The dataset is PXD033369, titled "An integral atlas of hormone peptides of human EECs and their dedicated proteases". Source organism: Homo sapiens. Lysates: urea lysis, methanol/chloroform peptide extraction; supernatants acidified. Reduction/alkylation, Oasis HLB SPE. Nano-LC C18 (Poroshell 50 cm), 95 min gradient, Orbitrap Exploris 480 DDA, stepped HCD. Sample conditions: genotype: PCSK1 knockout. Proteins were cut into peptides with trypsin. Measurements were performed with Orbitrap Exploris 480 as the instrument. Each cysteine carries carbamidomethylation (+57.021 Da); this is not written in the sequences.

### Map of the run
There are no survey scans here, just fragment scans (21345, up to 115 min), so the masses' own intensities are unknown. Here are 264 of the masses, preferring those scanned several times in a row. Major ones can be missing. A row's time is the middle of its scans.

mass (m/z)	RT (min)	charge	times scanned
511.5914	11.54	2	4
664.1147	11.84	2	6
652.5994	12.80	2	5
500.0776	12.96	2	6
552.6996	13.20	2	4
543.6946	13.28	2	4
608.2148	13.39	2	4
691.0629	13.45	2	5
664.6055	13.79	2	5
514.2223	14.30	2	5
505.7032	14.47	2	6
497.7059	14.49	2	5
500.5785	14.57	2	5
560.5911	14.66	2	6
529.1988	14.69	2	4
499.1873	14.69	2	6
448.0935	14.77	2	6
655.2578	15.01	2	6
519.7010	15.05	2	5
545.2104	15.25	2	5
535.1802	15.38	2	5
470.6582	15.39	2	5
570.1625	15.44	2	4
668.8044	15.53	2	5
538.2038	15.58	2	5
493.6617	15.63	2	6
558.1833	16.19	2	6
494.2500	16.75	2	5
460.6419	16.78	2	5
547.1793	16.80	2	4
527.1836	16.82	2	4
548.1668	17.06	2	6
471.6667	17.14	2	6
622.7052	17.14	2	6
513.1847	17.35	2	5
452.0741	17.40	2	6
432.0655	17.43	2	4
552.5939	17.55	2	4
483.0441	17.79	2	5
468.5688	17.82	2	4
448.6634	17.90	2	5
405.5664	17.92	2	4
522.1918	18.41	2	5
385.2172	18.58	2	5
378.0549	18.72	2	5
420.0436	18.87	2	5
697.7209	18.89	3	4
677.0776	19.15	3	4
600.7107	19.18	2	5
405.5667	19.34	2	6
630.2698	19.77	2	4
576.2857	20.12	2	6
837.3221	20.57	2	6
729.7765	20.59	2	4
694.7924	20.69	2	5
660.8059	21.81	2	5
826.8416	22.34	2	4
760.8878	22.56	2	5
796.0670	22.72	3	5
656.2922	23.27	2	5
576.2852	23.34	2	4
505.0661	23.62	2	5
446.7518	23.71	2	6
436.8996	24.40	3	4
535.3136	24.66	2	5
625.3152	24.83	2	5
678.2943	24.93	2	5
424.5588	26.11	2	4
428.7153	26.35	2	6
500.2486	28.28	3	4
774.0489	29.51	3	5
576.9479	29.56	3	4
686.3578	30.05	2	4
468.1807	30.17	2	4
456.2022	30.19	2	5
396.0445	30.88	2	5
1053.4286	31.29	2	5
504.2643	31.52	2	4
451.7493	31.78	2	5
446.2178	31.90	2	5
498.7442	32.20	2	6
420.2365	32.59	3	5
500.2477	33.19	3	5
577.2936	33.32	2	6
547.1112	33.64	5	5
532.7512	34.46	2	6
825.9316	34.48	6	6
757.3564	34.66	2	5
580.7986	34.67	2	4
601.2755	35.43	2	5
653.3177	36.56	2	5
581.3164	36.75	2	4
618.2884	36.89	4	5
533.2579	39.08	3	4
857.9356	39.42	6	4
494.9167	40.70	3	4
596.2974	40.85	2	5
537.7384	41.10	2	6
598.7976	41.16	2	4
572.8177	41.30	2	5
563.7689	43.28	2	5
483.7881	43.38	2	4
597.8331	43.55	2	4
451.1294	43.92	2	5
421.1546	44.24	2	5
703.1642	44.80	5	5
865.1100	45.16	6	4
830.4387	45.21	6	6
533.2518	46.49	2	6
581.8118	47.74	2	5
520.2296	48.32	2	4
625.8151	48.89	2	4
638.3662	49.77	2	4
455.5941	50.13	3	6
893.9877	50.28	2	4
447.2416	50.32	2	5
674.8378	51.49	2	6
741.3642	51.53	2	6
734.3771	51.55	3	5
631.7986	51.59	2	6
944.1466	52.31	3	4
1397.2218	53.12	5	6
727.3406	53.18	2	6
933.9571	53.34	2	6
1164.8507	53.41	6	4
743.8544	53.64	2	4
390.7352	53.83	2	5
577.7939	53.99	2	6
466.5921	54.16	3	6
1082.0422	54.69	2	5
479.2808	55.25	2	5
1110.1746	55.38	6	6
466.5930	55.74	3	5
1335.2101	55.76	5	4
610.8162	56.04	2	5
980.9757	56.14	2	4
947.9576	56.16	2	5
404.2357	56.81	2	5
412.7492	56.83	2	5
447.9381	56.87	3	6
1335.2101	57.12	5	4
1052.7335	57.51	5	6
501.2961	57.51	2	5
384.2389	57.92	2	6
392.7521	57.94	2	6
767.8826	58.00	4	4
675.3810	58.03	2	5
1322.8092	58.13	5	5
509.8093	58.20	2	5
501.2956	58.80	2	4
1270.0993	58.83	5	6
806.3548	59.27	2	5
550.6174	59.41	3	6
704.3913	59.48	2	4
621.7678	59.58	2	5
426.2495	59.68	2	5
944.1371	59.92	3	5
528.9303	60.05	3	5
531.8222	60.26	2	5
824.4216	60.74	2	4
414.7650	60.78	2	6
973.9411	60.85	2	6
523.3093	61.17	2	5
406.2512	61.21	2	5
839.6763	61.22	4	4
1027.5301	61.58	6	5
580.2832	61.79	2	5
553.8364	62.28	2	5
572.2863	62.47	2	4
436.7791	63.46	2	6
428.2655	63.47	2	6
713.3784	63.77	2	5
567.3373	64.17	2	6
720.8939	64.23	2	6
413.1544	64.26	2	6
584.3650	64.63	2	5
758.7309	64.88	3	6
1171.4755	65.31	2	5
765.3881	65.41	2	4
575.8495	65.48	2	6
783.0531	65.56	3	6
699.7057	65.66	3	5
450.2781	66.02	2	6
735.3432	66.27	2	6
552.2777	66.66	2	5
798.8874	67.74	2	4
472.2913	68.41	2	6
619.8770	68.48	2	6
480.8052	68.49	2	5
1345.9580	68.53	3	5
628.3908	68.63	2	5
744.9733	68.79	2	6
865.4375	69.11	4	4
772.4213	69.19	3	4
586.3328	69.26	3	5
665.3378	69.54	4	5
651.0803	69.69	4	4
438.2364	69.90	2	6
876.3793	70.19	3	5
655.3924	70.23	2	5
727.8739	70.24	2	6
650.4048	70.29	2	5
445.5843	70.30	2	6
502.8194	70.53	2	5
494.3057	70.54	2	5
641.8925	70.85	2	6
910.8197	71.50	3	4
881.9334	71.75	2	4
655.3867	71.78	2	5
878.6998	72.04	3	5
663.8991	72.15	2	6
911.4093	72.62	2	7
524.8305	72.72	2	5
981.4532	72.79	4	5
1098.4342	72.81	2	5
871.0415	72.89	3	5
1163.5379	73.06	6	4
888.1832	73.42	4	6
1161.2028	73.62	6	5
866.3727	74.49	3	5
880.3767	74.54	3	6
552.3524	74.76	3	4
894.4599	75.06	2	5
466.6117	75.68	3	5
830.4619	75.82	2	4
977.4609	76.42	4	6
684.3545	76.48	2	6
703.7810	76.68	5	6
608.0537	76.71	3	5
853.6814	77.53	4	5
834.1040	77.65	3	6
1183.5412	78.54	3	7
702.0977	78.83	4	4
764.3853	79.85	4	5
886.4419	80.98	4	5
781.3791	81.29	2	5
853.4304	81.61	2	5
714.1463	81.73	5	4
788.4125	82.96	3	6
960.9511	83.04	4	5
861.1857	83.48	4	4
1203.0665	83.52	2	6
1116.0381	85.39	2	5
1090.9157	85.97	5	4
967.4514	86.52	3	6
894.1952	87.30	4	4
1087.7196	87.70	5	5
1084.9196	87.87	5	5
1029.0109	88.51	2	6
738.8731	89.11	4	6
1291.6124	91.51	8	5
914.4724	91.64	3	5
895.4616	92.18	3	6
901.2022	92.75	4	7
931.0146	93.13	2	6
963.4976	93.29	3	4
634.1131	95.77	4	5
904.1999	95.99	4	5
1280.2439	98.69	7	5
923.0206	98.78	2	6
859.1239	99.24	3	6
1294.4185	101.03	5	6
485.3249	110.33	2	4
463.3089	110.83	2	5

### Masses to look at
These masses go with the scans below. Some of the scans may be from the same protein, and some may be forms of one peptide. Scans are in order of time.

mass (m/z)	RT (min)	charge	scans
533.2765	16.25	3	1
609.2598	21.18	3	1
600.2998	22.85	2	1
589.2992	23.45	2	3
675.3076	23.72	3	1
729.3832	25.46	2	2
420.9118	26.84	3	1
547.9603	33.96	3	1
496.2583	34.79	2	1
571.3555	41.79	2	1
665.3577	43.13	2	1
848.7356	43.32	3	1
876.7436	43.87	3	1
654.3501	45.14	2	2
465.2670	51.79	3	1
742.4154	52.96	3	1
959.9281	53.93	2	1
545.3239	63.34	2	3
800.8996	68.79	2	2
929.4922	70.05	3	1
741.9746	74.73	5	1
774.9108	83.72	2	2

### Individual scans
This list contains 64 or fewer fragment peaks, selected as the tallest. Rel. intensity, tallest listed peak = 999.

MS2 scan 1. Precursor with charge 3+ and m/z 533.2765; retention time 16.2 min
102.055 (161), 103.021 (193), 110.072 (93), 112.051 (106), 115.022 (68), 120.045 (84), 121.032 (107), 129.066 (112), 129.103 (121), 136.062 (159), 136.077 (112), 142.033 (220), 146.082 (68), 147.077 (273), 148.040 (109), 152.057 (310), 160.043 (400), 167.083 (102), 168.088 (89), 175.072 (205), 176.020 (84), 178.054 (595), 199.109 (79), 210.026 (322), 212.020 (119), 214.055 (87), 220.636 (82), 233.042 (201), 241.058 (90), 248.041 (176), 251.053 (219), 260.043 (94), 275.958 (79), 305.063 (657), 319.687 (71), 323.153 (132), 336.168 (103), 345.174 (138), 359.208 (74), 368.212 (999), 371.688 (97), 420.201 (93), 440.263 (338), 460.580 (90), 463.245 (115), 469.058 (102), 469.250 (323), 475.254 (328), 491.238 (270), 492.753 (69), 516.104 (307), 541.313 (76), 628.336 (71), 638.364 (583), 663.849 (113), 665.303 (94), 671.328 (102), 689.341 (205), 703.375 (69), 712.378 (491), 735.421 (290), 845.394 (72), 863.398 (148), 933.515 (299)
Peaks accounted for: y4 at 440.263 | y4++ at 220.636 | y5 at 541.313 | y6 at 638.364 | y6++ at 319.687 | y7 at 735.421 | y7++ at 368.212 | y9 at 933.515 | y13++ at 628.336 | y14++ at 663.849 | y15++ at 712.378 | y15+++ at 475.254 | b2 at 175.072 | b8 at 665.303 | b10 at 863.398 | y7-H2O++ at 359.208 | y15-H2O++ at 703.375 | b10-H2O at 845.394 | a2 at 147.077 | internal PAGGH at 420.201 | internal PAGGHA at 491.238 | imm H at 110.072
Possible identities:
1. SSPAGGHAPTPPTPAPR, high, 99%

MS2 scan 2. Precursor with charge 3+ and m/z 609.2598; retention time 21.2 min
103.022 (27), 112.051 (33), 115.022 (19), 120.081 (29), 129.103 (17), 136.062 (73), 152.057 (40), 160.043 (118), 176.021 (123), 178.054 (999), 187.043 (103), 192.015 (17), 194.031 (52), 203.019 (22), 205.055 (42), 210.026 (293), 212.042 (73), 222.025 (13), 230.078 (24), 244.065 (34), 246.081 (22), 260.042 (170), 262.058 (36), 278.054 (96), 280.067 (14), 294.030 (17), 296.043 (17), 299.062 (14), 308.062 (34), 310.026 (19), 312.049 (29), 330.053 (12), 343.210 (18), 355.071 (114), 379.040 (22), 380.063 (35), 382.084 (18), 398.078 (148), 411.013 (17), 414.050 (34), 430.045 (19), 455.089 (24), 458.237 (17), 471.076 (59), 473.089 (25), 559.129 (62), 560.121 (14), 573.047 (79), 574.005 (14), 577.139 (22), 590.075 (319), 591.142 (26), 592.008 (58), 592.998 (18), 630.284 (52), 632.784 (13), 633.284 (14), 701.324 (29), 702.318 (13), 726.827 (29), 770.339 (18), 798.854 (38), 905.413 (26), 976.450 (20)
Peaks accounted for: y3 at 343.210 | y4 at 458.237 | y6 at 630.284 | y7 at 701.324 | y9 at 905.413 | y10 at 976.450 | y12++ at 632.784 | y14++ at 726.827 | y15++ at 770.339 | y16++ at 798.854 | b2 at 230.078 | imm F at 120.081 | y12++ iso1 at 633.284
Possible identities:
1. DNGSGMCKAGFAGDDAPR, fairly high, 90%

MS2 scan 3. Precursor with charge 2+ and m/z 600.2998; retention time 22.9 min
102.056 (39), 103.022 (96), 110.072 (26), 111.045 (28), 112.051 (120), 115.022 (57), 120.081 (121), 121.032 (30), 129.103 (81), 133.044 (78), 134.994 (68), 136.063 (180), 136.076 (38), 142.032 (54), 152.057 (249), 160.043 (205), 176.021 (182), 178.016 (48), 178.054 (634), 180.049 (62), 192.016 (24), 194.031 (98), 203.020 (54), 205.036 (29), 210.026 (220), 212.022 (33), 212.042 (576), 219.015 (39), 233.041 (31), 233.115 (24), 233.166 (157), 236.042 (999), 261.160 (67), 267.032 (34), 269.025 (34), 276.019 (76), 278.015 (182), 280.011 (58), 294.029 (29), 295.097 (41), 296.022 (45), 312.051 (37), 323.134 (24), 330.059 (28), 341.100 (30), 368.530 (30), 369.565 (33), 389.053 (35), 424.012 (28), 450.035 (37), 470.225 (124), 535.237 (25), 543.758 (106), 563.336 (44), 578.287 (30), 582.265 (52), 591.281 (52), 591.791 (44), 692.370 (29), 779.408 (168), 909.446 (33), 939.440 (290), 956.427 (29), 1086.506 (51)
Peaks accounted for: y4 at 563.336 | y5 at 692.370 | y6 at 779.408 | y7 at 939.440 | y7++ at 470.225 | y8 at 1086.506 | y8++ at 543.758 | b2 at 261.160 | b7 at 956.427 | y1-H2O at 129.103 | y8-NH3++ at 535.237 | a2 at 233.166 | parent-NH3++ at 591.791 | imm E at 102.056 | imm F at 120.081 | imm C(cam) at 133.044 | imm Y at 136.076
Possible identities:
1. LFCSEYRPK, high, 99%

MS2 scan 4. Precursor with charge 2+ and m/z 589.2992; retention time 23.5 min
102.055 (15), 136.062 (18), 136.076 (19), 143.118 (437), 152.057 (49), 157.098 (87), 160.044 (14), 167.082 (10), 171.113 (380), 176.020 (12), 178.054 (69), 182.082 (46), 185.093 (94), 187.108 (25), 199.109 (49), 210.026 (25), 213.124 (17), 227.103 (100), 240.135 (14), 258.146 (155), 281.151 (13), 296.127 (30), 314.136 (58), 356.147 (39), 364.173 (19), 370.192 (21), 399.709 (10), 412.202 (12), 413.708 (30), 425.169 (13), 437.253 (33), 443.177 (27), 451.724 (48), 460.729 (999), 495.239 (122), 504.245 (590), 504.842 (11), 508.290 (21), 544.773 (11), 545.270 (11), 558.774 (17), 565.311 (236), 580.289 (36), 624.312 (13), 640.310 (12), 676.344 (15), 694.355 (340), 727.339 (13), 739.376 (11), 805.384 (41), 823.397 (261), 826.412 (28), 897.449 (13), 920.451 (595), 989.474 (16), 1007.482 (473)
Peaks accounted for: y1 at 182.082 | y2 at 281.151 | y3 at 437.253 | y4 at 508.290 | y5 at 565.311 | y6 at 694.355 | y7 at 823.397 | y7++ at 412.202 | y8 at 920.451 | y8++ at 460.729 | y9 at 1007.482 | y9++ at 504.245 | b2 at 171.113 | b3 at 258.146 | b9 at 897.449 | y6-H2O at 676.344 | y7-H2O at 805.384 | y8-H2O++ at 451.724 | y9-H2O at 989.474 | y9-H2O++ at 495.239 | y10-H2O++ at 544.773 | y10-NH3++ at 545.270 | b3-H2O at 240.135 | a2 at 143.118 | parent-H2O++ at 580.289 | internal SP-CO at 157.098 | internal SP-H2O at 167.082 | internal SP at 185.093 | internal VS at 187.108 | internal PE-CO at 199.109 | internal PE at 227.103 | internal SPE-H2O at 296.127 | internal SPE at 314.136 | internal PEE at 356.147 | internal SPEE at 443.177 | internal PEEGAR at 640.310 | imm E at 102.055 | imm Y at 136.076
Possible identities:
1. AVSPEEGARVY, high, 99%

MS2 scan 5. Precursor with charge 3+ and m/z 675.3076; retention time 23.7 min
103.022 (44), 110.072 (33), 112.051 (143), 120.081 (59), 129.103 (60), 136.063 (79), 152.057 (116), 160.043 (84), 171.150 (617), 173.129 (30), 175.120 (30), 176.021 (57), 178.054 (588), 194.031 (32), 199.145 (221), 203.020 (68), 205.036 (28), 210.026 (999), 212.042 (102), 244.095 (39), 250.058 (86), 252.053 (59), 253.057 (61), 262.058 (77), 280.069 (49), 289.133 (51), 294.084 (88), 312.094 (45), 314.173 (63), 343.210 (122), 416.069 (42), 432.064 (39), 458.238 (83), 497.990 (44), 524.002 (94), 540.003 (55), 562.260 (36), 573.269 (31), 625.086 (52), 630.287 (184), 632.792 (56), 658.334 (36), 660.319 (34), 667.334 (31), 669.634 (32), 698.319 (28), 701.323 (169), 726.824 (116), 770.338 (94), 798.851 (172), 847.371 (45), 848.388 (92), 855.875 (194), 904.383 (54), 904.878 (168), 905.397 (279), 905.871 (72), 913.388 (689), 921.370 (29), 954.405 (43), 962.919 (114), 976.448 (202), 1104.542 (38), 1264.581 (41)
Against scan 2, this peptide measures about 198.14 Da heavier. Shared peaks include scan 2's y4, y6, y7, y10, y12++, y14++, y15++ and y16++.
Peaks accounted for: y1 at 175.120 | y3 at 343.210 | y4 at 458.238 | y5 at 573.269 | y6 at 630.287 | y7 at 701.323 | y8 at 848.388 | y10 at 976.448 | y11 at 1104.542 | y12 at 1264.581 | y12++ at 632.792 | y13++ at 698.319 | y14++ at 726.824 | y15++ at 770.338 | y16++ at 798.851 | y17++ at 855.875 | y18++ at 913.388 | y19++ at 962.919 | b2 at 199.145 | b3 at 314.173 | y18-H2O++ at 904.383 | y18-NH3++ at 904.878 | y19-NH3++ at 954.405 | a2 at 171.150 | parent-NH3+++ at 669.634 | internal AGD at 244.095 | internal CK at 289.133 | imm F at 120.081
Possible identities:
1. VVDNGSGMCKAGFAGDDAPR, high, 99%

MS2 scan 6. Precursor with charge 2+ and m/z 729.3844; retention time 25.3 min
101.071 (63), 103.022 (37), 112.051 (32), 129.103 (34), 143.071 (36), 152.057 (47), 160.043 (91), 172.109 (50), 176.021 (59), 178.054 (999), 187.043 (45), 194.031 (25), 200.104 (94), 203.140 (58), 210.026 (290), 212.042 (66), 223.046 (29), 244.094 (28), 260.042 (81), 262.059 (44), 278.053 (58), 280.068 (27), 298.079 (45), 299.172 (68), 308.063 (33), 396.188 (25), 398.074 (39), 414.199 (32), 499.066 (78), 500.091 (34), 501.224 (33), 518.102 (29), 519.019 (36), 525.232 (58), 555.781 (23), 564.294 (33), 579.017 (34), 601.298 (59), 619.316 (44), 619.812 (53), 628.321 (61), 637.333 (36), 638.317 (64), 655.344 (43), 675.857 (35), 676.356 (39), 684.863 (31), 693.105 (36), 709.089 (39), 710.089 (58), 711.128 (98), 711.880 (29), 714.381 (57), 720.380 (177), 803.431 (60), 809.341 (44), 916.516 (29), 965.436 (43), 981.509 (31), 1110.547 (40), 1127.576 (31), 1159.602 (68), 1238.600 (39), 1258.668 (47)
Peaks accounted for: y2 at 203.140 | y7 at 803.431 | y8 at 916.516 | y10 at 1159.602 | y11 at 1258.668 | b2 at 200.104 | b3 at 299.172 | b4 at 414.199 | b6 at 655.344 | b10 at 1127.576 | b10++ at 564.294 | b11++ at 628.321 | b12++ at 684.863 | b4-H2O at 396.188 | b5-NH3 at 525.232 | b6-H2O at 637.333 | b6-NH3 at 638.317 | b9-NH3 at 981.509 | b10-NH3 at 1110.547 | b10-NH3++ at 555.781 | b11-NH3 at 1238.600 | b11-H2O++ at 619.316 | b11-NH3++ at 619.812 | b12-H2O++ at 675.857 | b12-NH3++ at 676.356 | a1 at 101.071 | a2 at 172.109 | parent-H2O++ at 720.380
Possible identities:
1. QAVDQIKSQEQLA, high, 99%

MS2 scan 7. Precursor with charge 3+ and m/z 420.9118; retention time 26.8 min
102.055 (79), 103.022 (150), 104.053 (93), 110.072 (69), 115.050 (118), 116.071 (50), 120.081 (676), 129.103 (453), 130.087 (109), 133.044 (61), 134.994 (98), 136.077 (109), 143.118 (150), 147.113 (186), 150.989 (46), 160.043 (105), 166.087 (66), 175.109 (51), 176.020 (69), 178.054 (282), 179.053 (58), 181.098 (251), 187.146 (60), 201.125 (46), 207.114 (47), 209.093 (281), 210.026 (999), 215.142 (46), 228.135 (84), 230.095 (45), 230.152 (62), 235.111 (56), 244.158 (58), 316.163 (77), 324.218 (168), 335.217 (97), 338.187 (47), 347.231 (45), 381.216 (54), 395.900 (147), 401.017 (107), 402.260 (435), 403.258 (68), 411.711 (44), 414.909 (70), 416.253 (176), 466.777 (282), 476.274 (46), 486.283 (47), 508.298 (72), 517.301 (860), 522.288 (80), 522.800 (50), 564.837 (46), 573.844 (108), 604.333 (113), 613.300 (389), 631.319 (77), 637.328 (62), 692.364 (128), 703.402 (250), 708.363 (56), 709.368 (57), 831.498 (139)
Peaks accounted for: y1 at 147.113 | y3 at 347.231 | y4 at 476.274 | y5 at 604.333 | y6 at 703.402 | y7 at 831.498 | y7++ at 416.253 | y8++ at 466.777 | y9++ at 517.301 | y10++ at 573.844 | b2 at 115.050 | b3 at 228.135 | y1-H2O at 129.103 | y1-NH3 at 130.087 | y9-H2O++ at 508.298 | y10-H2O++ at 564.837 | parent-H2O+++ at 414.909 | imm E at 102.055
Possible identities:
1. GGLTTKVQESLK, high, 99%

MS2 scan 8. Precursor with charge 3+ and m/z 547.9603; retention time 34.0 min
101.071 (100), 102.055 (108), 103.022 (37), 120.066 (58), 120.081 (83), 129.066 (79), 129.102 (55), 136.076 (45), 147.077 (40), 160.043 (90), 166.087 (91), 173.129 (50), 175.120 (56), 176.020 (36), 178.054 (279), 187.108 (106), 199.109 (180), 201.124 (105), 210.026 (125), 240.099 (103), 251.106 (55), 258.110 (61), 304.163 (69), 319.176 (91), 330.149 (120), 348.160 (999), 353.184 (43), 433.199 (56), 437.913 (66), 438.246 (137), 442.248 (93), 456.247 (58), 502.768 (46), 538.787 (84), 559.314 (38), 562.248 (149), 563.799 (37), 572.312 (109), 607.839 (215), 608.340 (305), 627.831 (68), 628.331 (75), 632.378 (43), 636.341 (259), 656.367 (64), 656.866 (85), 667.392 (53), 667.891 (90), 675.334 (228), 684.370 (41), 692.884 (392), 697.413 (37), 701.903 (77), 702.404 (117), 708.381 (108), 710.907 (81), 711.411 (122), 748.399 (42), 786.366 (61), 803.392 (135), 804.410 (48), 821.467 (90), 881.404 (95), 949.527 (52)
Peaks accounted for: y1 at 175.120 | y2 at 304.163 | y4 at 562.248 | y5 at 675.334 | y6 at 803.392 | y9++ at 572.312 | y10++ at 636.341 | y11++ at 692.884 | b2 at 258.110 | y6-NH3 at 786.366 | y9-NH3++ at 563.799 | y10-NH3++ at 627.831 | y11-NH3++ at 684.370 | y12-NH3++ at 748.399 | b2-H2O at 240.099 | b3-H2O at 353.184 | b5-H2O++ at 319.176 | b6-H2O at 708.381 | b7-H2O at 821.467 | b8-H2O at 949.527 | a1 at 102.055 | imm Q at 101.071 | y10-NH3++ iso1 at 628.331
Possible identities:
1. EQIQRALQLEEER, high, 99%

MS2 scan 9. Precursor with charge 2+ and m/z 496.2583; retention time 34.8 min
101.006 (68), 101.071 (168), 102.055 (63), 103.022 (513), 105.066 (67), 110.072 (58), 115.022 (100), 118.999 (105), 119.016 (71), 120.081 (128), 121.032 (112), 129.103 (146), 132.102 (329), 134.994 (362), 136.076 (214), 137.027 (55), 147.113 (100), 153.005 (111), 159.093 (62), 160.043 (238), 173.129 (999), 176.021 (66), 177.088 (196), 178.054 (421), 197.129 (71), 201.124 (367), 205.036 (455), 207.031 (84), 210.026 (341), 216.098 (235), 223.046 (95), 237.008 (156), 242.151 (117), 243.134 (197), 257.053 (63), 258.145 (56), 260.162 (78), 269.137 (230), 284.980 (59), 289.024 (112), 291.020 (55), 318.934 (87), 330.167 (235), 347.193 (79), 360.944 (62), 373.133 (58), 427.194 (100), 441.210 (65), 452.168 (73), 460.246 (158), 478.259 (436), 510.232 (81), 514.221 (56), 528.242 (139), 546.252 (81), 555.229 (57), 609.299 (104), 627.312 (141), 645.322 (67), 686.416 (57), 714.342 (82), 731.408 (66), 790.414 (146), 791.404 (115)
Peaks accounted for: y1 at 147.113 | y3 at 347.193 | b2 at 258.145 | b5 at 546.252 | b6 at 645.322 | y1-H2O at 129.103 | y2-NH3 at 201.124 | y3-NH3 at 330.167 | b4-H2O at 441.210 | b5-H2O at 528.242 | b6-H2O at 627.312 | imm E at 102.055
Possible identities:
1. KENSSVEAK, fairly high, 90%

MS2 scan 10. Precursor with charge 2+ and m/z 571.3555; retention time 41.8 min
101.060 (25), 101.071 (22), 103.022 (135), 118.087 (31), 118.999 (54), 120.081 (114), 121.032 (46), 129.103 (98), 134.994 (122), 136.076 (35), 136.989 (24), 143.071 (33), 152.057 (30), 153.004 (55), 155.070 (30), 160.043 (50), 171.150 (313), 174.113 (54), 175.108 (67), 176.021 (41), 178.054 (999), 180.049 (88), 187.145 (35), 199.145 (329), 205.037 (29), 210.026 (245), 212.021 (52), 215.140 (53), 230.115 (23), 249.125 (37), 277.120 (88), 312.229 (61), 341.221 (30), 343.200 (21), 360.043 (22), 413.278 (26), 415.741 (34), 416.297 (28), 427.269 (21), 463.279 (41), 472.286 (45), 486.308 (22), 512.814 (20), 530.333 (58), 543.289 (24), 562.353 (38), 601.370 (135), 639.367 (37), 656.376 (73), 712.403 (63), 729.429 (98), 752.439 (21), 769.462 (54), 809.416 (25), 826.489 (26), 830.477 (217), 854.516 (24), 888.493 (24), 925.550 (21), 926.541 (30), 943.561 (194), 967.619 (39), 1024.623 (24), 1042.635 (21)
Peaks accounted for: y1 at 118.087 | y2 at 175.108 | y5 at 530.333 | y6 at 601.370 | y7 at 729.429 | y8 at 830.477 | y8++ at 415.741 | y9 at 943.561 | y9++ at 472.286 | y10 at 1042.635 | b2 at 199.145 | b3 at 312.229 | b4 at 413.278 | b8 at 854.516 | b10 at 1024.623 | b10++ at 512.814 | y7-NH3 at 712.403 | y9-H2O at 925.550 | y9-NH3 at 926.541 | y9-H2O++ at 463.279 | a2 at 171.150 | parent-H2O++ at 562.353 | internal LTQ at 343.200 | internal ANKL at 427.269 | imm Q at 101.071
Possible identities:
1. VVLTQANKLGV, high, 99%

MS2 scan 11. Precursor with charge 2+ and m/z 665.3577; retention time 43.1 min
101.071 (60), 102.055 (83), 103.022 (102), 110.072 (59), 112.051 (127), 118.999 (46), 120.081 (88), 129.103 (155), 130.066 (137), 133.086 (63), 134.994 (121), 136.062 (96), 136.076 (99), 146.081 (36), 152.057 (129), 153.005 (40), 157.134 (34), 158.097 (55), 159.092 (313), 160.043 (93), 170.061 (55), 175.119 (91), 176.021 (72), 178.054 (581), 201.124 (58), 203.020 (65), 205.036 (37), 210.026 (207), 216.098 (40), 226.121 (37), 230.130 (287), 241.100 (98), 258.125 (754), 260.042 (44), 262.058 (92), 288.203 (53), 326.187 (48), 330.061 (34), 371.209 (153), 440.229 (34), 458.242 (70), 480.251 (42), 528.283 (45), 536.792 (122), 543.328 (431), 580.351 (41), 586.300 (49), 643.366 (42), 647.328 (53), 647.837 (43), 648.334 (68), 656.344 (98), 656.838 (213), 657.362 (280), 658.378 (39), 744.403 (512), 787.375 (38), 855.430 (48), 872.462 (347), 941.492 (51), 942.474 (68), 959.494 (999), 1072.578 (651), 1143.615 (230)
Peaks accounted for: y1 at 175.119 | y2 at 288.203 | y5 at 543.328 | y7 at 744.403 | y8 at 872.462 | y9 at 959.494 | y9++ at 480.251 | y10 at 1072.578 | y10++ at 536.792 | y11 at 1143.615 | b2 at 258.125 | b3 at 371.209 | b4 at 458.242 | b5 at 586.300 | b7 at 787.375 | y8-NH3 at 855.430 | y9-H2O at 941.492 | y9-NH3 at 942.474 | y10-NH3++ at 528.283 | b4-H2O at 440.229 | a2 at 230.130 | parent-H2O++ at 656.344 | parent-NH3++ at 656.838 | internal LS at 201.124 | internal SQ at 216.098 | imm Q at 101.071 | imm W at 159.092
Possible identities:
1. WALSQSNPSALR, high, 99%

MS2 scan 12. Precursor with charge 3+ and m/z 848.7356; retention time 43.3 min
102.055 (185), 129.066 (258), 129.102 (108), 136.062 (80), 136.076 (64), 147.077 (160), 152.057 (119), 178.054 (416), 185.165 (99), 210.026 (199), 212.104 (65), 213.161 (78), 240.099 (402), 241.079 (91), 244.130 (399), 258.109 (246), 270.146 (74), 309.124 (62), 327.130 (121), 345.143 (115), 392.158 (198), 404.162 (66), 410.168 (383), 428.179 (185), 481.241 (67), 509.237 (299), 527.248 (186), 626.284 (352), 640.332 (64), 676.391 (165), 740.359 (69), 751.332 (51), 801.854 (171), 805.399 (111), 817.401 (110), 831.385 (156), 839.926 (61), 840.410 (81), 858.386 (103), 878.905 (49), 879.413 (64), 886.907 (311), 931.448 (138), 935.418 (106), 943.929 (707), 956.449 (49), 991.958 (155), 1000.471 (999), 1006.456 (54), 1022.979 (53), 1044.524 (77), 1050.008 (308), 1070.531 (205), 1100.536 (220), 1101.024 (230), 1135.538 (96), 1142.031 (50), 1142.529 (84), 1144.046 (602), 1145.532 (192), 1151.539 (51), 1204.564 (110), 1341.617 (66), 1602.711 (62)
Peaks accounted for: -
Possible identities: unidentified

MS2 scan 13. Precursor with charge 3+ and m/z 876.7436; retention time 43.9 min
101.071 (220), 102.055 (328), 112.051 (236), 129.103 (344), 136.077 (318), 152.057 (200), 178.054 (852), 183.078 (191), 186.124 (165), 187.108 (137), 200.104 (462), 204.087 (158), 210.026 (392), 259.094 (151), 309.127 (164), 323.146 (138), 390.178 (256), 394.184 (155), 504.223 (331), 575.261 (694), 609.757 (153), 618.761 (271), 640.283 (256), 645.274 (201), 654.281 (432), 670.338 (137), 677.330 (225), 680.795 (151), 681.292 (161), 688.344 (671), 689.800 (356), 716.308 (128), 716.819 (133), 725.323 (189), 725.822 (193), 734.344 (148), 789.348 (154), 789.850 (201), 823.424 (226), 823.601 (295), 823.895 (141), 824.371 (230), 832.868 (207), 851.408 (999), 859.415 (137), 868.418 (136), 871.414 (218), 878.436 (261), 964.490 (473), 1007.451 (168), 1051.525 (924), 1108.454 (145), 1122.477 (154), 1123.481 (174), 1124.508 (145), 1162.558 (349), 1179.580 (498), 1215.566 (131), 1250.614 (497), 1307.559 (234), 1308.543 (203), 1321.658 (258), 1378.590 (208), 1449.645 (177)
Peaks accounted for: y3 at 390.178 | y4 at 504.223 | y5 at 575.261 | y6 at 688.344 | y7 at 851.408 | y8 at 964.490 | y9 at 1051.525 | y10 at 1179.580 | y11 at 1250.614 | y12 at 1321.658 | b2 at 200.104 | b6 at 677.330 | b7 at 734.344 | b10 at 1007.451 | b11 at 1122.477 | b13++ at 618.761 | b14 at 1307.559 | b14++ at 654.281 | b15 at 1378.590 | b15++ at 689.800 | b16 at 1449.645 | b16++ at 725.323 | b17++ at 789.348 | b18++ at 832.868 | y10-NH3 at 1162.558 | b2-NH3 at 183.078 | b13-H2O++ at 609.757 | b14-H2O++ at 645.274 | b15-H2O++ at 680.795 | b15-NH3++ at 681.292 | b16-H2O++ at 716.308 | b25-NH3++ at 1215.566 | internal GK at 186.124 | internal ANH at 323.146 | internal ANHA at 394.184 | imm Q at 101.071 | imm E at 102.055 | imm Y at 136.077 | b16++ iso1 at 725.822 | b17++ iso1 at 789.850 | b11 iso1 at 1123.481
Possible identities:
1. AQGKYEGSGEDGGAAAQSLYIANHAY, high, 99%

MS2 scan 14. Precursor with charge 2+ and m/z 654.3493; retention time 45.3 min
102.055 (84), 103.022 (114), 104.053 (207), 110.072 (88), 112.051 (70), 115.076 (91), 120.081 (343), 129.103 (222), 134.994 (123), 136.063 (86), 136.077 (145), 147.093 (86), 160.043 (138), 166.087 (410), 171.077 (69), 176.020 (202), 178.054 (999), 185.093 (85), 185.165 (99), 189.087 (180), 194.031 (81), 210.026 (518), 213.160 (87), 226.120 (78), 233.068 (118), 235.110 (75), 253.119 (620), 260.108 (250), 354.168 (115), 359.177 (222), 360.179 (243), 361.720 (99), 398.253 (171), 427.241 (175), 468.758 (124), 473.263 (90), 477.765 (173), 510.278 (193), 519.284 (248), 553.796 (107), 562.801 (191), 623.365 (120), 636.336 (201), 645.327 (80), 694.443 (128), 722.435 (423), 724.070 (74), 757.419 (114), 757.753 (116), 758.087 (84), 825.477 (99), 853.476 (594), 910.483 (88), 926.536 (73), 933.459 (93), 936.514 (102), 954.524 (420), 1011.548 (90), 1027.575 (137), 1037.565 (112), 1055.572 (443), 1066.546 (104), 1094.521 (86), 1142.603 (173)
Peaks accounted for: y1 at 166.087 | y2 at 253.119 | y3 at 354.168 | y9 at 1066.546 | b3 at 398.253 | b5 at 623.365 | b6 at 722.435 | b6++ at 361.720 | b7 at 853.476 | b7++ at 427.241 | b8 at 954.524 | b8++ at 477.765 | b9 at 1055.572 | b10 at 1142.603 | y2-H2O at 235.110 | b8-H2O at 936.514 | b8-H2O++ at 468.758 | b9-H2O at 1037.565 | b9-H2O++ at 519.284 | b10-H2O++ at 562.801 | a6 at 694.443 | a7 at 825.477 | a9 at 1027.575 | internal TS-H2O at 171.077 | internal TS at 189.087 | internal PQ at 226.120 | internal QVM at 359.177 | internal QRPQ at 510.278 | imm M at 104.053 | imm F at 120.081
Possible identities:
1. IQRPQVMTTSF, high, 99%

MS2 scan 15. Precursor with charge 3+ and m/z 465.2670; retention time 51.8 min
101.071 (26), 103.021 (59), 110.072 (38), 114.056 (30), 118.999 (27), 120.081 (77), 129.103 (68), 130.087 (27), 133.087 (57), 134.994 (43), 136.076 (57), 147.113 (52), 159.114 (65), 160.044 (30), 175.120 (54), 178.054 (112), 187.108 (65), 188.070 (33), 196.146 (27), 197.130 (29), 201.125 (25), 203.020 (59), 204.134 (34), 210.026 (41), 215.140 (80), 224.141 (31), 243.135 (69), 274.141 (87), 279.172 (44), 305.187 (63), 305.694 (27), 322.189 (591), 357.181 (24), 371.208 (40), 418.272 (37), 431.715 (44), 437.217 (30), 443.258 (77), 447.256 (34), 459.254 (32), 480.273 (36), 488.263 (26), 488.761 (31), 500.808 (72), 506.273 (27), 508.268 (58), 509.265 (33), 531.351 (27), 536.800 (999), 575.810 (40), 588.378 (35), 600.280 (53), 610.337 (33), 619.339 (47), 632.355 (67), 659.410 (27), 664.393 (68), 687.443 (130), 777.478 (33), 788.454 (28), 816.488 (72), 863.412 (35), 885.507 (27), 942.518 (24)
Peaks accounted for: y1 at 175.120 | y2 at 322.189 | y3 at 437.217 | y4 at 600.280 | y5++ at 357.181 | y8++ at 506.273 | b1 at 114.056 | b5++ at 305.694 | b9++ at 536.800 | b10++ at 610.337 | y9-NH3++ at 575.810 | y10-NH3++ at 632.355 | b6-NH3 at 664.393 | b7-NH3 at 777.478 | parent-H2O+++ at 459.254 | imm F at 120.081 | imm Y at 136.076
Possible identities:
1. [+42.0106]-ALRARALYDFR, high, 99%

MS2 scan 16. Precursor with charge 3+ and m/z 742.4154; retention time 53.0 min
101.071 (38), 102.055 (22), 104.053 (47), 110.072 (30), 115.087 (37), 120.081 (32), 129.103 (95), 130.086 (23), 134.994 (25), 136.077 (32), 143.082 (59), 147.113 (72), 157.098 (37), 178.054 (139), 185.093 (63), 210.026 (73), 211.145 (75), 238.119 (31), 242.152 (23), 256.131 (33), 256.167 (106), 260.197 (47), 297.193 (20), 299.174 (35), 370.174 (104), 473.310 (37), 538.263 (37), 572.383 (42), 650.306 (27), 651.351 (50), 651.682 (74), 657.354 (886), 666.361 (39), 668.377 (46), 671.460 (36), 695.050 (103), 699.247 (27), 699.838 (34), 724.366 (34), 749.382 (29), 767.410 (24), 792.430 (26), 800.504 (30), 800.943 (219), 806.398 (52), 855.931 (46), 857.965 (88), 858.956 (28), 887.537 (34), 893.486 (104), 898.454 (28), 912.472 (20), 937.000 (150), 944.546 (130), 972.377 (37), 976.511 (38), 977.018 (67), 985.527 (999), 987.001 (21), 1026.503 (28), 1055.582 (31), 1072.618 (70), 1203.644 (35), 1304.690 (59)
Peaks accounted for: y1 at 147.113 | y2 at 260.197 | y4 at 473.310 | y5 at 572.383 | y9 at 944.546 | y11 at 1203.644 | y12 at 1304.690 | y15++ at 800.943 | y16++ at 857.965 | y17++ at 893.486 | y18++ at 937.000 | y19++ at 985.527 | y19+++ at 657.354 | y20+++ at 695.050 | b2 at 143.082 | b3 at 256.167 | y1-H2O at 129.103 | y1-NH3 at 130.086 | y10-NH3 at 1055.582 | y15-NH3++ at 792.430 | y19-NH3++ at 977.018 | a2 at 115.087 | internal PS-CO at 157.098 | internal PS at 185.093 | internal IP at 211.145 | internal PSA-H2O at 238.119 | internal PSA at 256.131 | internal PAK at 297.193 | internal PSAN at 370.174 | internal PSANPA at 538.263 | imm Q at 101.071 | imm E at 102.055 | imm M at 104.053
Possible identities:
1. AAIPSANPAKTMQGSEVVNVLK, high, 99%

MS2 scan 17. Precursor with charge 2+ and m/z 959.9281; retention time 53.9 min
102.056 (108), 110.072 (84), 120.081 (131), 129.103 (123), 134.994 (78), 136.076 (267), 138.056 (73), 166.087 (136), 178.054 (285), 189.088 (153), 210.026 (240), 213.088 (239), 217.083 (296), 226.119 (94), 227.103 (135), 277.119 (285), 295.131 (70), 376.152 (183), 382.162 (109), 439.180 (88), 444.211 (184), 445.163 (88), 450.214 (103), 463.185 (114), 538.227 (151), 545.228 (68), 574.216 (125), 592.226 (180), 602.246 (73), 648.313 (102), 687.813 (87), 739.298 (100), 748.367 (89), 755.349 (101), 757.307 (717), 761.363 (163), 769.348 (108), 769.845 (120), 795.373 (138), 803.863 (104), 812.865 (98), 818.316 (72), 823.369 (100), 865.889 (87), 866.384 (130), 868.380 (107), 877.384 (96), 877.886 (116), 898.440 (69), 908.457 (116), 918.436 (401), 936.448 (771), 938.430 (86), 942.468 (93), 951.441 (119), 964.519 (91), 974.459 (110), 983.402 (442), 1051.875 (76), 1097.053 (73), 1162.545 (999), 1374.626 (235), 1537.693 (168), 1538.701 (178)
Peaks accounted for: y1 at 166.087 | y2 at 295.131 | y3 at 382.162 | y4 at 545.228 | y6 at 757.307 | y8 at 983.402 | y15++ at 865.889 | b2 at 189.088 | b5 at 538.227 | b8 at 823.369 | b9 at 936.448 | b11 at 1162.545 | b13 at 1374.626 | b13++ at 687.813 | b14 at 1537.693 | b14++ at 769.348 | b15++ at 812.865 | b16++ at 877.384 | y2-H2O at 277.119 | y6-H2O at 739.298 | b9-H2O at 918.436 | b15-H2O++ at 803.863 | b16-H2O++ at 868.380 | a8 at 795.373 | a9 at 908.457 | internal PD at 213.088 | internal SE at 217.083 | internal PE at 227.103 | internal PDY at 376.152 | internal PDYS at 463.185 | internal PDYSE at 592.226 | internal PEPDY at 602.246 | imm E at 102.056 | imm H at 110.072 | imm F at 120.081 | imm Y at 136.076 | b14++ iso1 at 769.845 | y15++ iso1 at 866.384 | b16++ iso1 at 877.886 | b14 iso1 at 1538.701
Possible identities:
1. TSPDHPTSLPEPDYSEF, high, 99%

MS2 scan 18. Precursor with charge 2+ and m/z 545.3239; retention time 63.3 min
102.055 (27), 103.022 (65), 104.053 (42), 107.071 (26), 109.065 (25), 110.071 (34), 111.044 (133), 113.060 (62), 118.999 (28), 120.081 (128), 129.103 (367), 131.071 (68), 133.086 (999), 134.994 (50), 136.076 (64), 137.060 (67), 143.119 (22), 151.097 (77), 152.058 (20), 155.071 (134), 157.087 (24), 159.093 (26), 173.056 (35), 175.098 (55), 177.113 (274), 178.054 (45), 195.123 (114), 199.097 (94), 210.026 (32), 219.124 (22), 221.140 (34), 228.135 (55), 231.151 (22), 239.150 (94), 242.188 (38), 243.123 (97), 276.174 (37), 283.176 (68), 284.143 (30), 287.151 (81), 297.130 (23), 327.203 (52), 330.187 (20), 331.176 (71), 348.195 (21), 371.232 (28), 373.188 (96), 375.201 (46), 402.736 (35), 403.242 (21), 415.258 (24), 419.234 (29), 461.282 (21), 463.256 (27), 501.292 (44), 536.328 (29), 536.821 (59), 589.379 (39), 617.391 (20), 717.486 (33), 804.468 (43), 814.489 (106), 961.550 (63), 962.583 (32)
Peaks accounted for: y3 at 373.188 | y4 at 501.292 | y7 at 814.489 | y8 at 961.550 | b2 at 276.174 | b5 at 589.379 | b6 at 717.486 | parent-H2O++ at 536.328 | parent-NH3++ at 536.821 | imm F at 120.081 | imm W at 159.093
Possible identities:
1. KFSLLKPWA, fairly high, 90%

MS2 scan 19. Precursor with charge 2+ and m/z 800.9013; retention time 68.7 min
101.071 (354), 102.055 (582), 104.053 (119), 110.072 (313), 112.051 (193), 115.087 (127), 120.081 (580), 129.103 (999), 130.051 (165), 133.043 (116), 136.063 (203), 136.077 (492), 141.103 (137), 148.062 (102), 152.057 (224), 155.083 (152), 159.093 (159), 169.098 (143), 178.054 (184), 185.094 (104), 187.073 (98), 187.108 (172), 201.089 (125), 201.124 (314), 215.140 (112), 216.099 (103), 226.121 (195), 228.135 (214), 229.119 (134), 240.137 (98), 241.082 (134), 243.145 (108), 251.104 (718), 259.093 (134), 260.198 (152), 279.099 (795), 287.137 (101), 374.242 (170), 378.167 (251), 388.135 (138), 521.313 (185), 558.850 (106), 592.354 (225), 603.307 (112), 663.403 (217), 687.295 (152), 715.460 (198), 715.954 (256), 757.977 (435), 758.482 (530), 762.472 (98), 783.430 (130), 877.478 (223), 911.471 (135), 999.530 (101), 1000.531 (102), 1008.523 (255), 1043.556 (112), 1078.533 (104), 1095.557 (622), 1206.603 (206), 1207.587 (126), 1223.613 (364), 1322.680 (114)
Peaks accounted for: y2 at 260.198 | y3 at 374.242 | y4 at 521.313 | y5 at 592.354 | y8 at 877.478 | y9 at 1008.523 | y10 at 1095.557 | y11 at 1223.613 | y12 at 1322.680 | b2 at 279.099 | b3 at 378.167 | y10-NH3 at 1078.533 | y11-H2O++ at 603.307 | a2 at 251.104 | imm Q at 101.071 | imm M at 104.053 | imm F at 120.081 | imm Y at 136.077
Possible identities:
1. DYVQSMDVAAFNKI, high, 99%

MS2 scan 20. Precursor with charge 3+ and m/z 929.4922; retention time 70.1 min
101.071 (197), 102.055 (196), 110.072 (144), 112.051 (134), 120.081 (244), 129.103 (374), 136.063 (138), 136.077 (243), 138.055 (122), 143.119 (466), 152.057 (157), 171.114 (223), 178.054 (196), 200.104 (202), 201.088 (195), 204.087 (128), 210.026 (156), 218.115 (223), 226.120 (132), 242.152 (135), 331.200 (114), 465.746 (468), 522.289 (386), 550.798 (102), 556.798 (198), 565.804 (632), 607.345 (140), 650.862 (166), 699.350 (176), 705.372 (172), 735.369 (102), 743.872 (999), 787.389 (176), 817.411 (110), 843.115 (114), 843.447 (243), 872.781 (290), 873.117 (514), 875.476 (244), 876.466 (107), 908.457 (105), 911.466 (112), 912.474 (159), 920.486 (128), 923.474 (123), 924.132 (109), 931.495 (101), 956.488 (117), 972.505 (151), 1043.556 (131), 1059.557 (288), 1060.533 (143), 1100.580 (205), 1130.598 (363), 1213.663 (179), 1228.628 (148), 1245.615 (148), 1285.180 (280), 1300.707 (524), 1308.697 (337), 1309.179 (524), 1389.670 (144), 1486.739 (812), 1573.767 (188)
Peaks accounted for: -
Possible identities: no reliable match

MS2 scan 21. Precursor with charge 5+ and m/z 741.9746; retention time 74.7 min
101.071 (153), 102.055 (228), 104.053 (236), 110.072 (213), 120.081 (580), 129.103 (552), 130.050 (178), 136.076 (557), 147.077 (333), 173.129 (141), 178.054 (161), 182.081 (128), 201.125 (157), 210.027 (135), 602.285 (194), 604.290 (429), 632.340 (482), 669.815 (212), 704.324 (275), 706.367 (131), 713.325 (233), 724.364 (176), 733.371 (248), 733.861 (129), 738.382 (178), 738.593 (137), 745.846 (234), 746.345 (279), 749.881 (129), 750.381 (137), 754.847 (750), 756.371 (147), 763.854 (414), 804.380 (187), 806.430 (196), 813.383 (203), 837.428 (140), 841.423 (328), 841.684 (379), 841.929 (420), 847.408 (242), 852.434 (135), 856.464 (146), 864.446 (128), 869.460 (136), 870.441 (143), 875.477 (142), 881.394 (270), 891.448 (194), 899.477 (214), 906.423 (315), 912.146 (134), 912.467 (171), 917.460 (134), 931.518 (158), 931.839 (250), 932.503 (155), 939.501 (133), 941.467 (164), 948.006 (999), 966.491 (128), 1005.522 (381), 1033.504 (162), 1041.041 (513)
Peaks accounted for: y1 at 147.077 | y11++ at 706.367 | y12++ at 749.881 | y13++ at 806.430 | y15++ at 899.477 | y16++ at 948.006 | y16+++ at 632.340 | y17++ at 1005.522 | y18++ at 1041.041 | b11++ at 604.290 | b12++ at 669.815 | b13++ at 713.325 | b14++ at 763.854 | b15++ at 813.383 | b17++ at 906.423 | y1-NH3 at 130.050 | y16-NH3++ at 939.501 | b13-H2O++ at 704.324 | b14-H2O++ at 754.847 | b15-H2O++ at 804.380 | internal TV-CO at 173.129 | internal TV at 201.125 | imm Q at 101.071 | imm M at 104.053 | imm H at 110.072 | imm F at 120.081 | y12++ iso1 at 750.381
Possible identities:
1. KIAQNDHDLGDMSTVADPSVISHLFSHRCLTIQ, fairly high, 90%

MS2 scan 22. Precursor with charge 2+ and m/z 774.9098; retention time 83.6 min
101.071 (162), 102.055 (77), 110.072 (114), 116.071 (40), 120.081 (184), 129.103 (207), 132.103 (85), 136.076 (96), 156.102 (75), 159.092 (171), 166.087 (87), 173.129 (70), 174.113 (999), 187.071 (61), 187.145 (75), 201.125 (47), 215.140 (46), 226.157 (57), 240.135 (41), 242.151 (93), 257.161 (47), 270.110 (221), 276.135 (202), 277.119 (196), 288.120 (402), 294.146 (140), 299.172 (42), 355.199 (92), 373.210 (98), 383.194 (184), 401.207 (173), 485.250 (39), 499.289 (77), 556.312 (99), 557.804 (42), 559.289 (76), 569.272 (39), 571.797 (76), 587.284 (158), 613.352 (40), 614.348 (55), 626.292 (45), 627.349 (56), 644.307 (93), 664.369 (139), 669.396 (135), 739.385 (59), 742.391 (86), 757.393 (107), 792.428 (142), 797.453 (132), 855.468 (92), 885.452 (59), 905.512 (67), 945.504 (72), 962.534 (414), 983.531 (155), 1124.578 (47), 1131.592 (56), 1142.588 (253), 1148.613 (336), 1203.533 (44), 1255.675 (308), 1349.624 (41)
Peaks accounted for: y1 at 166.087 | y2 at 294.146 | y5 at 664.369 | y6 at 792.428 | y7 at 905.512 | y8 at 962.534 | y9 at 1148.613 | y12++ at 739.385 | b2 at 187.071 | b3 at 288.120 | b4 at 401.207 | b5 at 587.284 | b6 at 644.307 | b7 at 757.393 | b8 at 885.452 | b10 at 1142.588 | b10++ at 571.797 | b11 at 1255.675 | y2-H2O at 276.135 | y2-NH3 at 277.119 | y8-NH3 at 945.504 | y9-NH3 at 1131.592 | b3-H2O at 270.110 | b4-H2O at 383.194 | b5-H2O at 569.272 | b6-H2O at 626.292 | b10-H2O at 1124.578 | a4 at 373.210 | a5 at 559.289 | internal TL-CO at 187.145 | internal TL at 215.140 | internal IQ at 242.151 | internal QK at 257.161 | internal GIQ at 299.172 | internal WGIQ at 485.250 | internal IQKE at 499.289 | imm Q at 101.071 | imm E at 102.055 | imm F at 120.081 | imm W at 159.092
Possible identities:
1. ADTLWGIQKELQF, high, 99%

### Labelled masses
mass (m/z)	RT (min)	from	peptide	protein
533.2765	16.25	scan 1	SSPAGGHAPTPPTPAPR	PDCD6IP
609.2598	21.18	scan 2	DNGSGMCKAGFAGDDAPR	ACTG1 (or a close relative)
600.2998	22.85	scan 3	LFCSEYRPK	HMGB1 (or a close relative)
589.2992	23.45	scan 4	AVSPEEGARVY	EPS8L1
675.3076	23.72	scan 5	VVDNGSGMCKAGFAGDDAPR	ACTB
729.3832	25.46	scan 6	QAVDQIKSQEQLA	EZR
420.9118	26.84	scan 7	GGLTTKVQESLK	PDCD6IP
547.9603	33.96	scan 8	EQIQRALQLEEER	EZR
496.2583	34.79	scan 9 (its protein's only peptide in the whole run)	KENSSVEAK	CDK12 (rests on one peptide)
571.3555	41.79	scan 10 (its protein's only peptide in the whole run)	VVLTQANKLGV	SEC31A (rests on one peptide)
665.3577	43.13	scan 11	WALSQSNPSALR	VCP
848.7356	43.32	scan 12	not assigned	-
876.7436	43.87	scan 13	AQGKYEGSGEDGGAAAQSLYIANHAY	ALDOC
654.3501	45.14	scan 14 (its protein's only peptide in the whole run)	IQRPQVMTTSF	MUC17 (rests on one peptide)
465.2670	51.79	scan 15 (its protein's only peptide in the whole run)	[+42.0106]-ALRARALYDFR	SNX18 (rests on one peptide)
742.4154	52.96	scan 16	AAIPSANPAKTMQGSEVVNVLK	PDCD6IP
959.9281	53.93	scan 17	TSPDHPTSLPEPDYSEF	TMC5
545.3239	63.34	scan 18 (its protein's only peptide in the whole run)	KFSLLKPWA	LACRT (rests on one peptide)
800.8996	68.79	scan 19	DYVQSMDVAAFNKI	EEF1B2
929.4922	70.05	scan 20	not assigned	-
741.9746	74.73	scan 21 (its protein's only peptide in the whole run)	KIAQNDHDLGDMSTVADPSVISHLFSHRCLTIQ	ACSS2 (rests on one peptide)
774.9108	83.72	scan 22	ADTLWGIQKELQF	LDHA

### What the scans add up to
- Scans 1, 7 and 16: 3 peptides of Programmed cell death 6-interacting protein (PDCD6IP, Q8WUM4). These scans cover residues 532-553, 609-620 and 729-745 of its 868 residues.
- Scans 6 and 8: 2 peptides of Ezrin (EZR, P15311). These scans cover residues 367-379 and 406-418 of its 586 residues.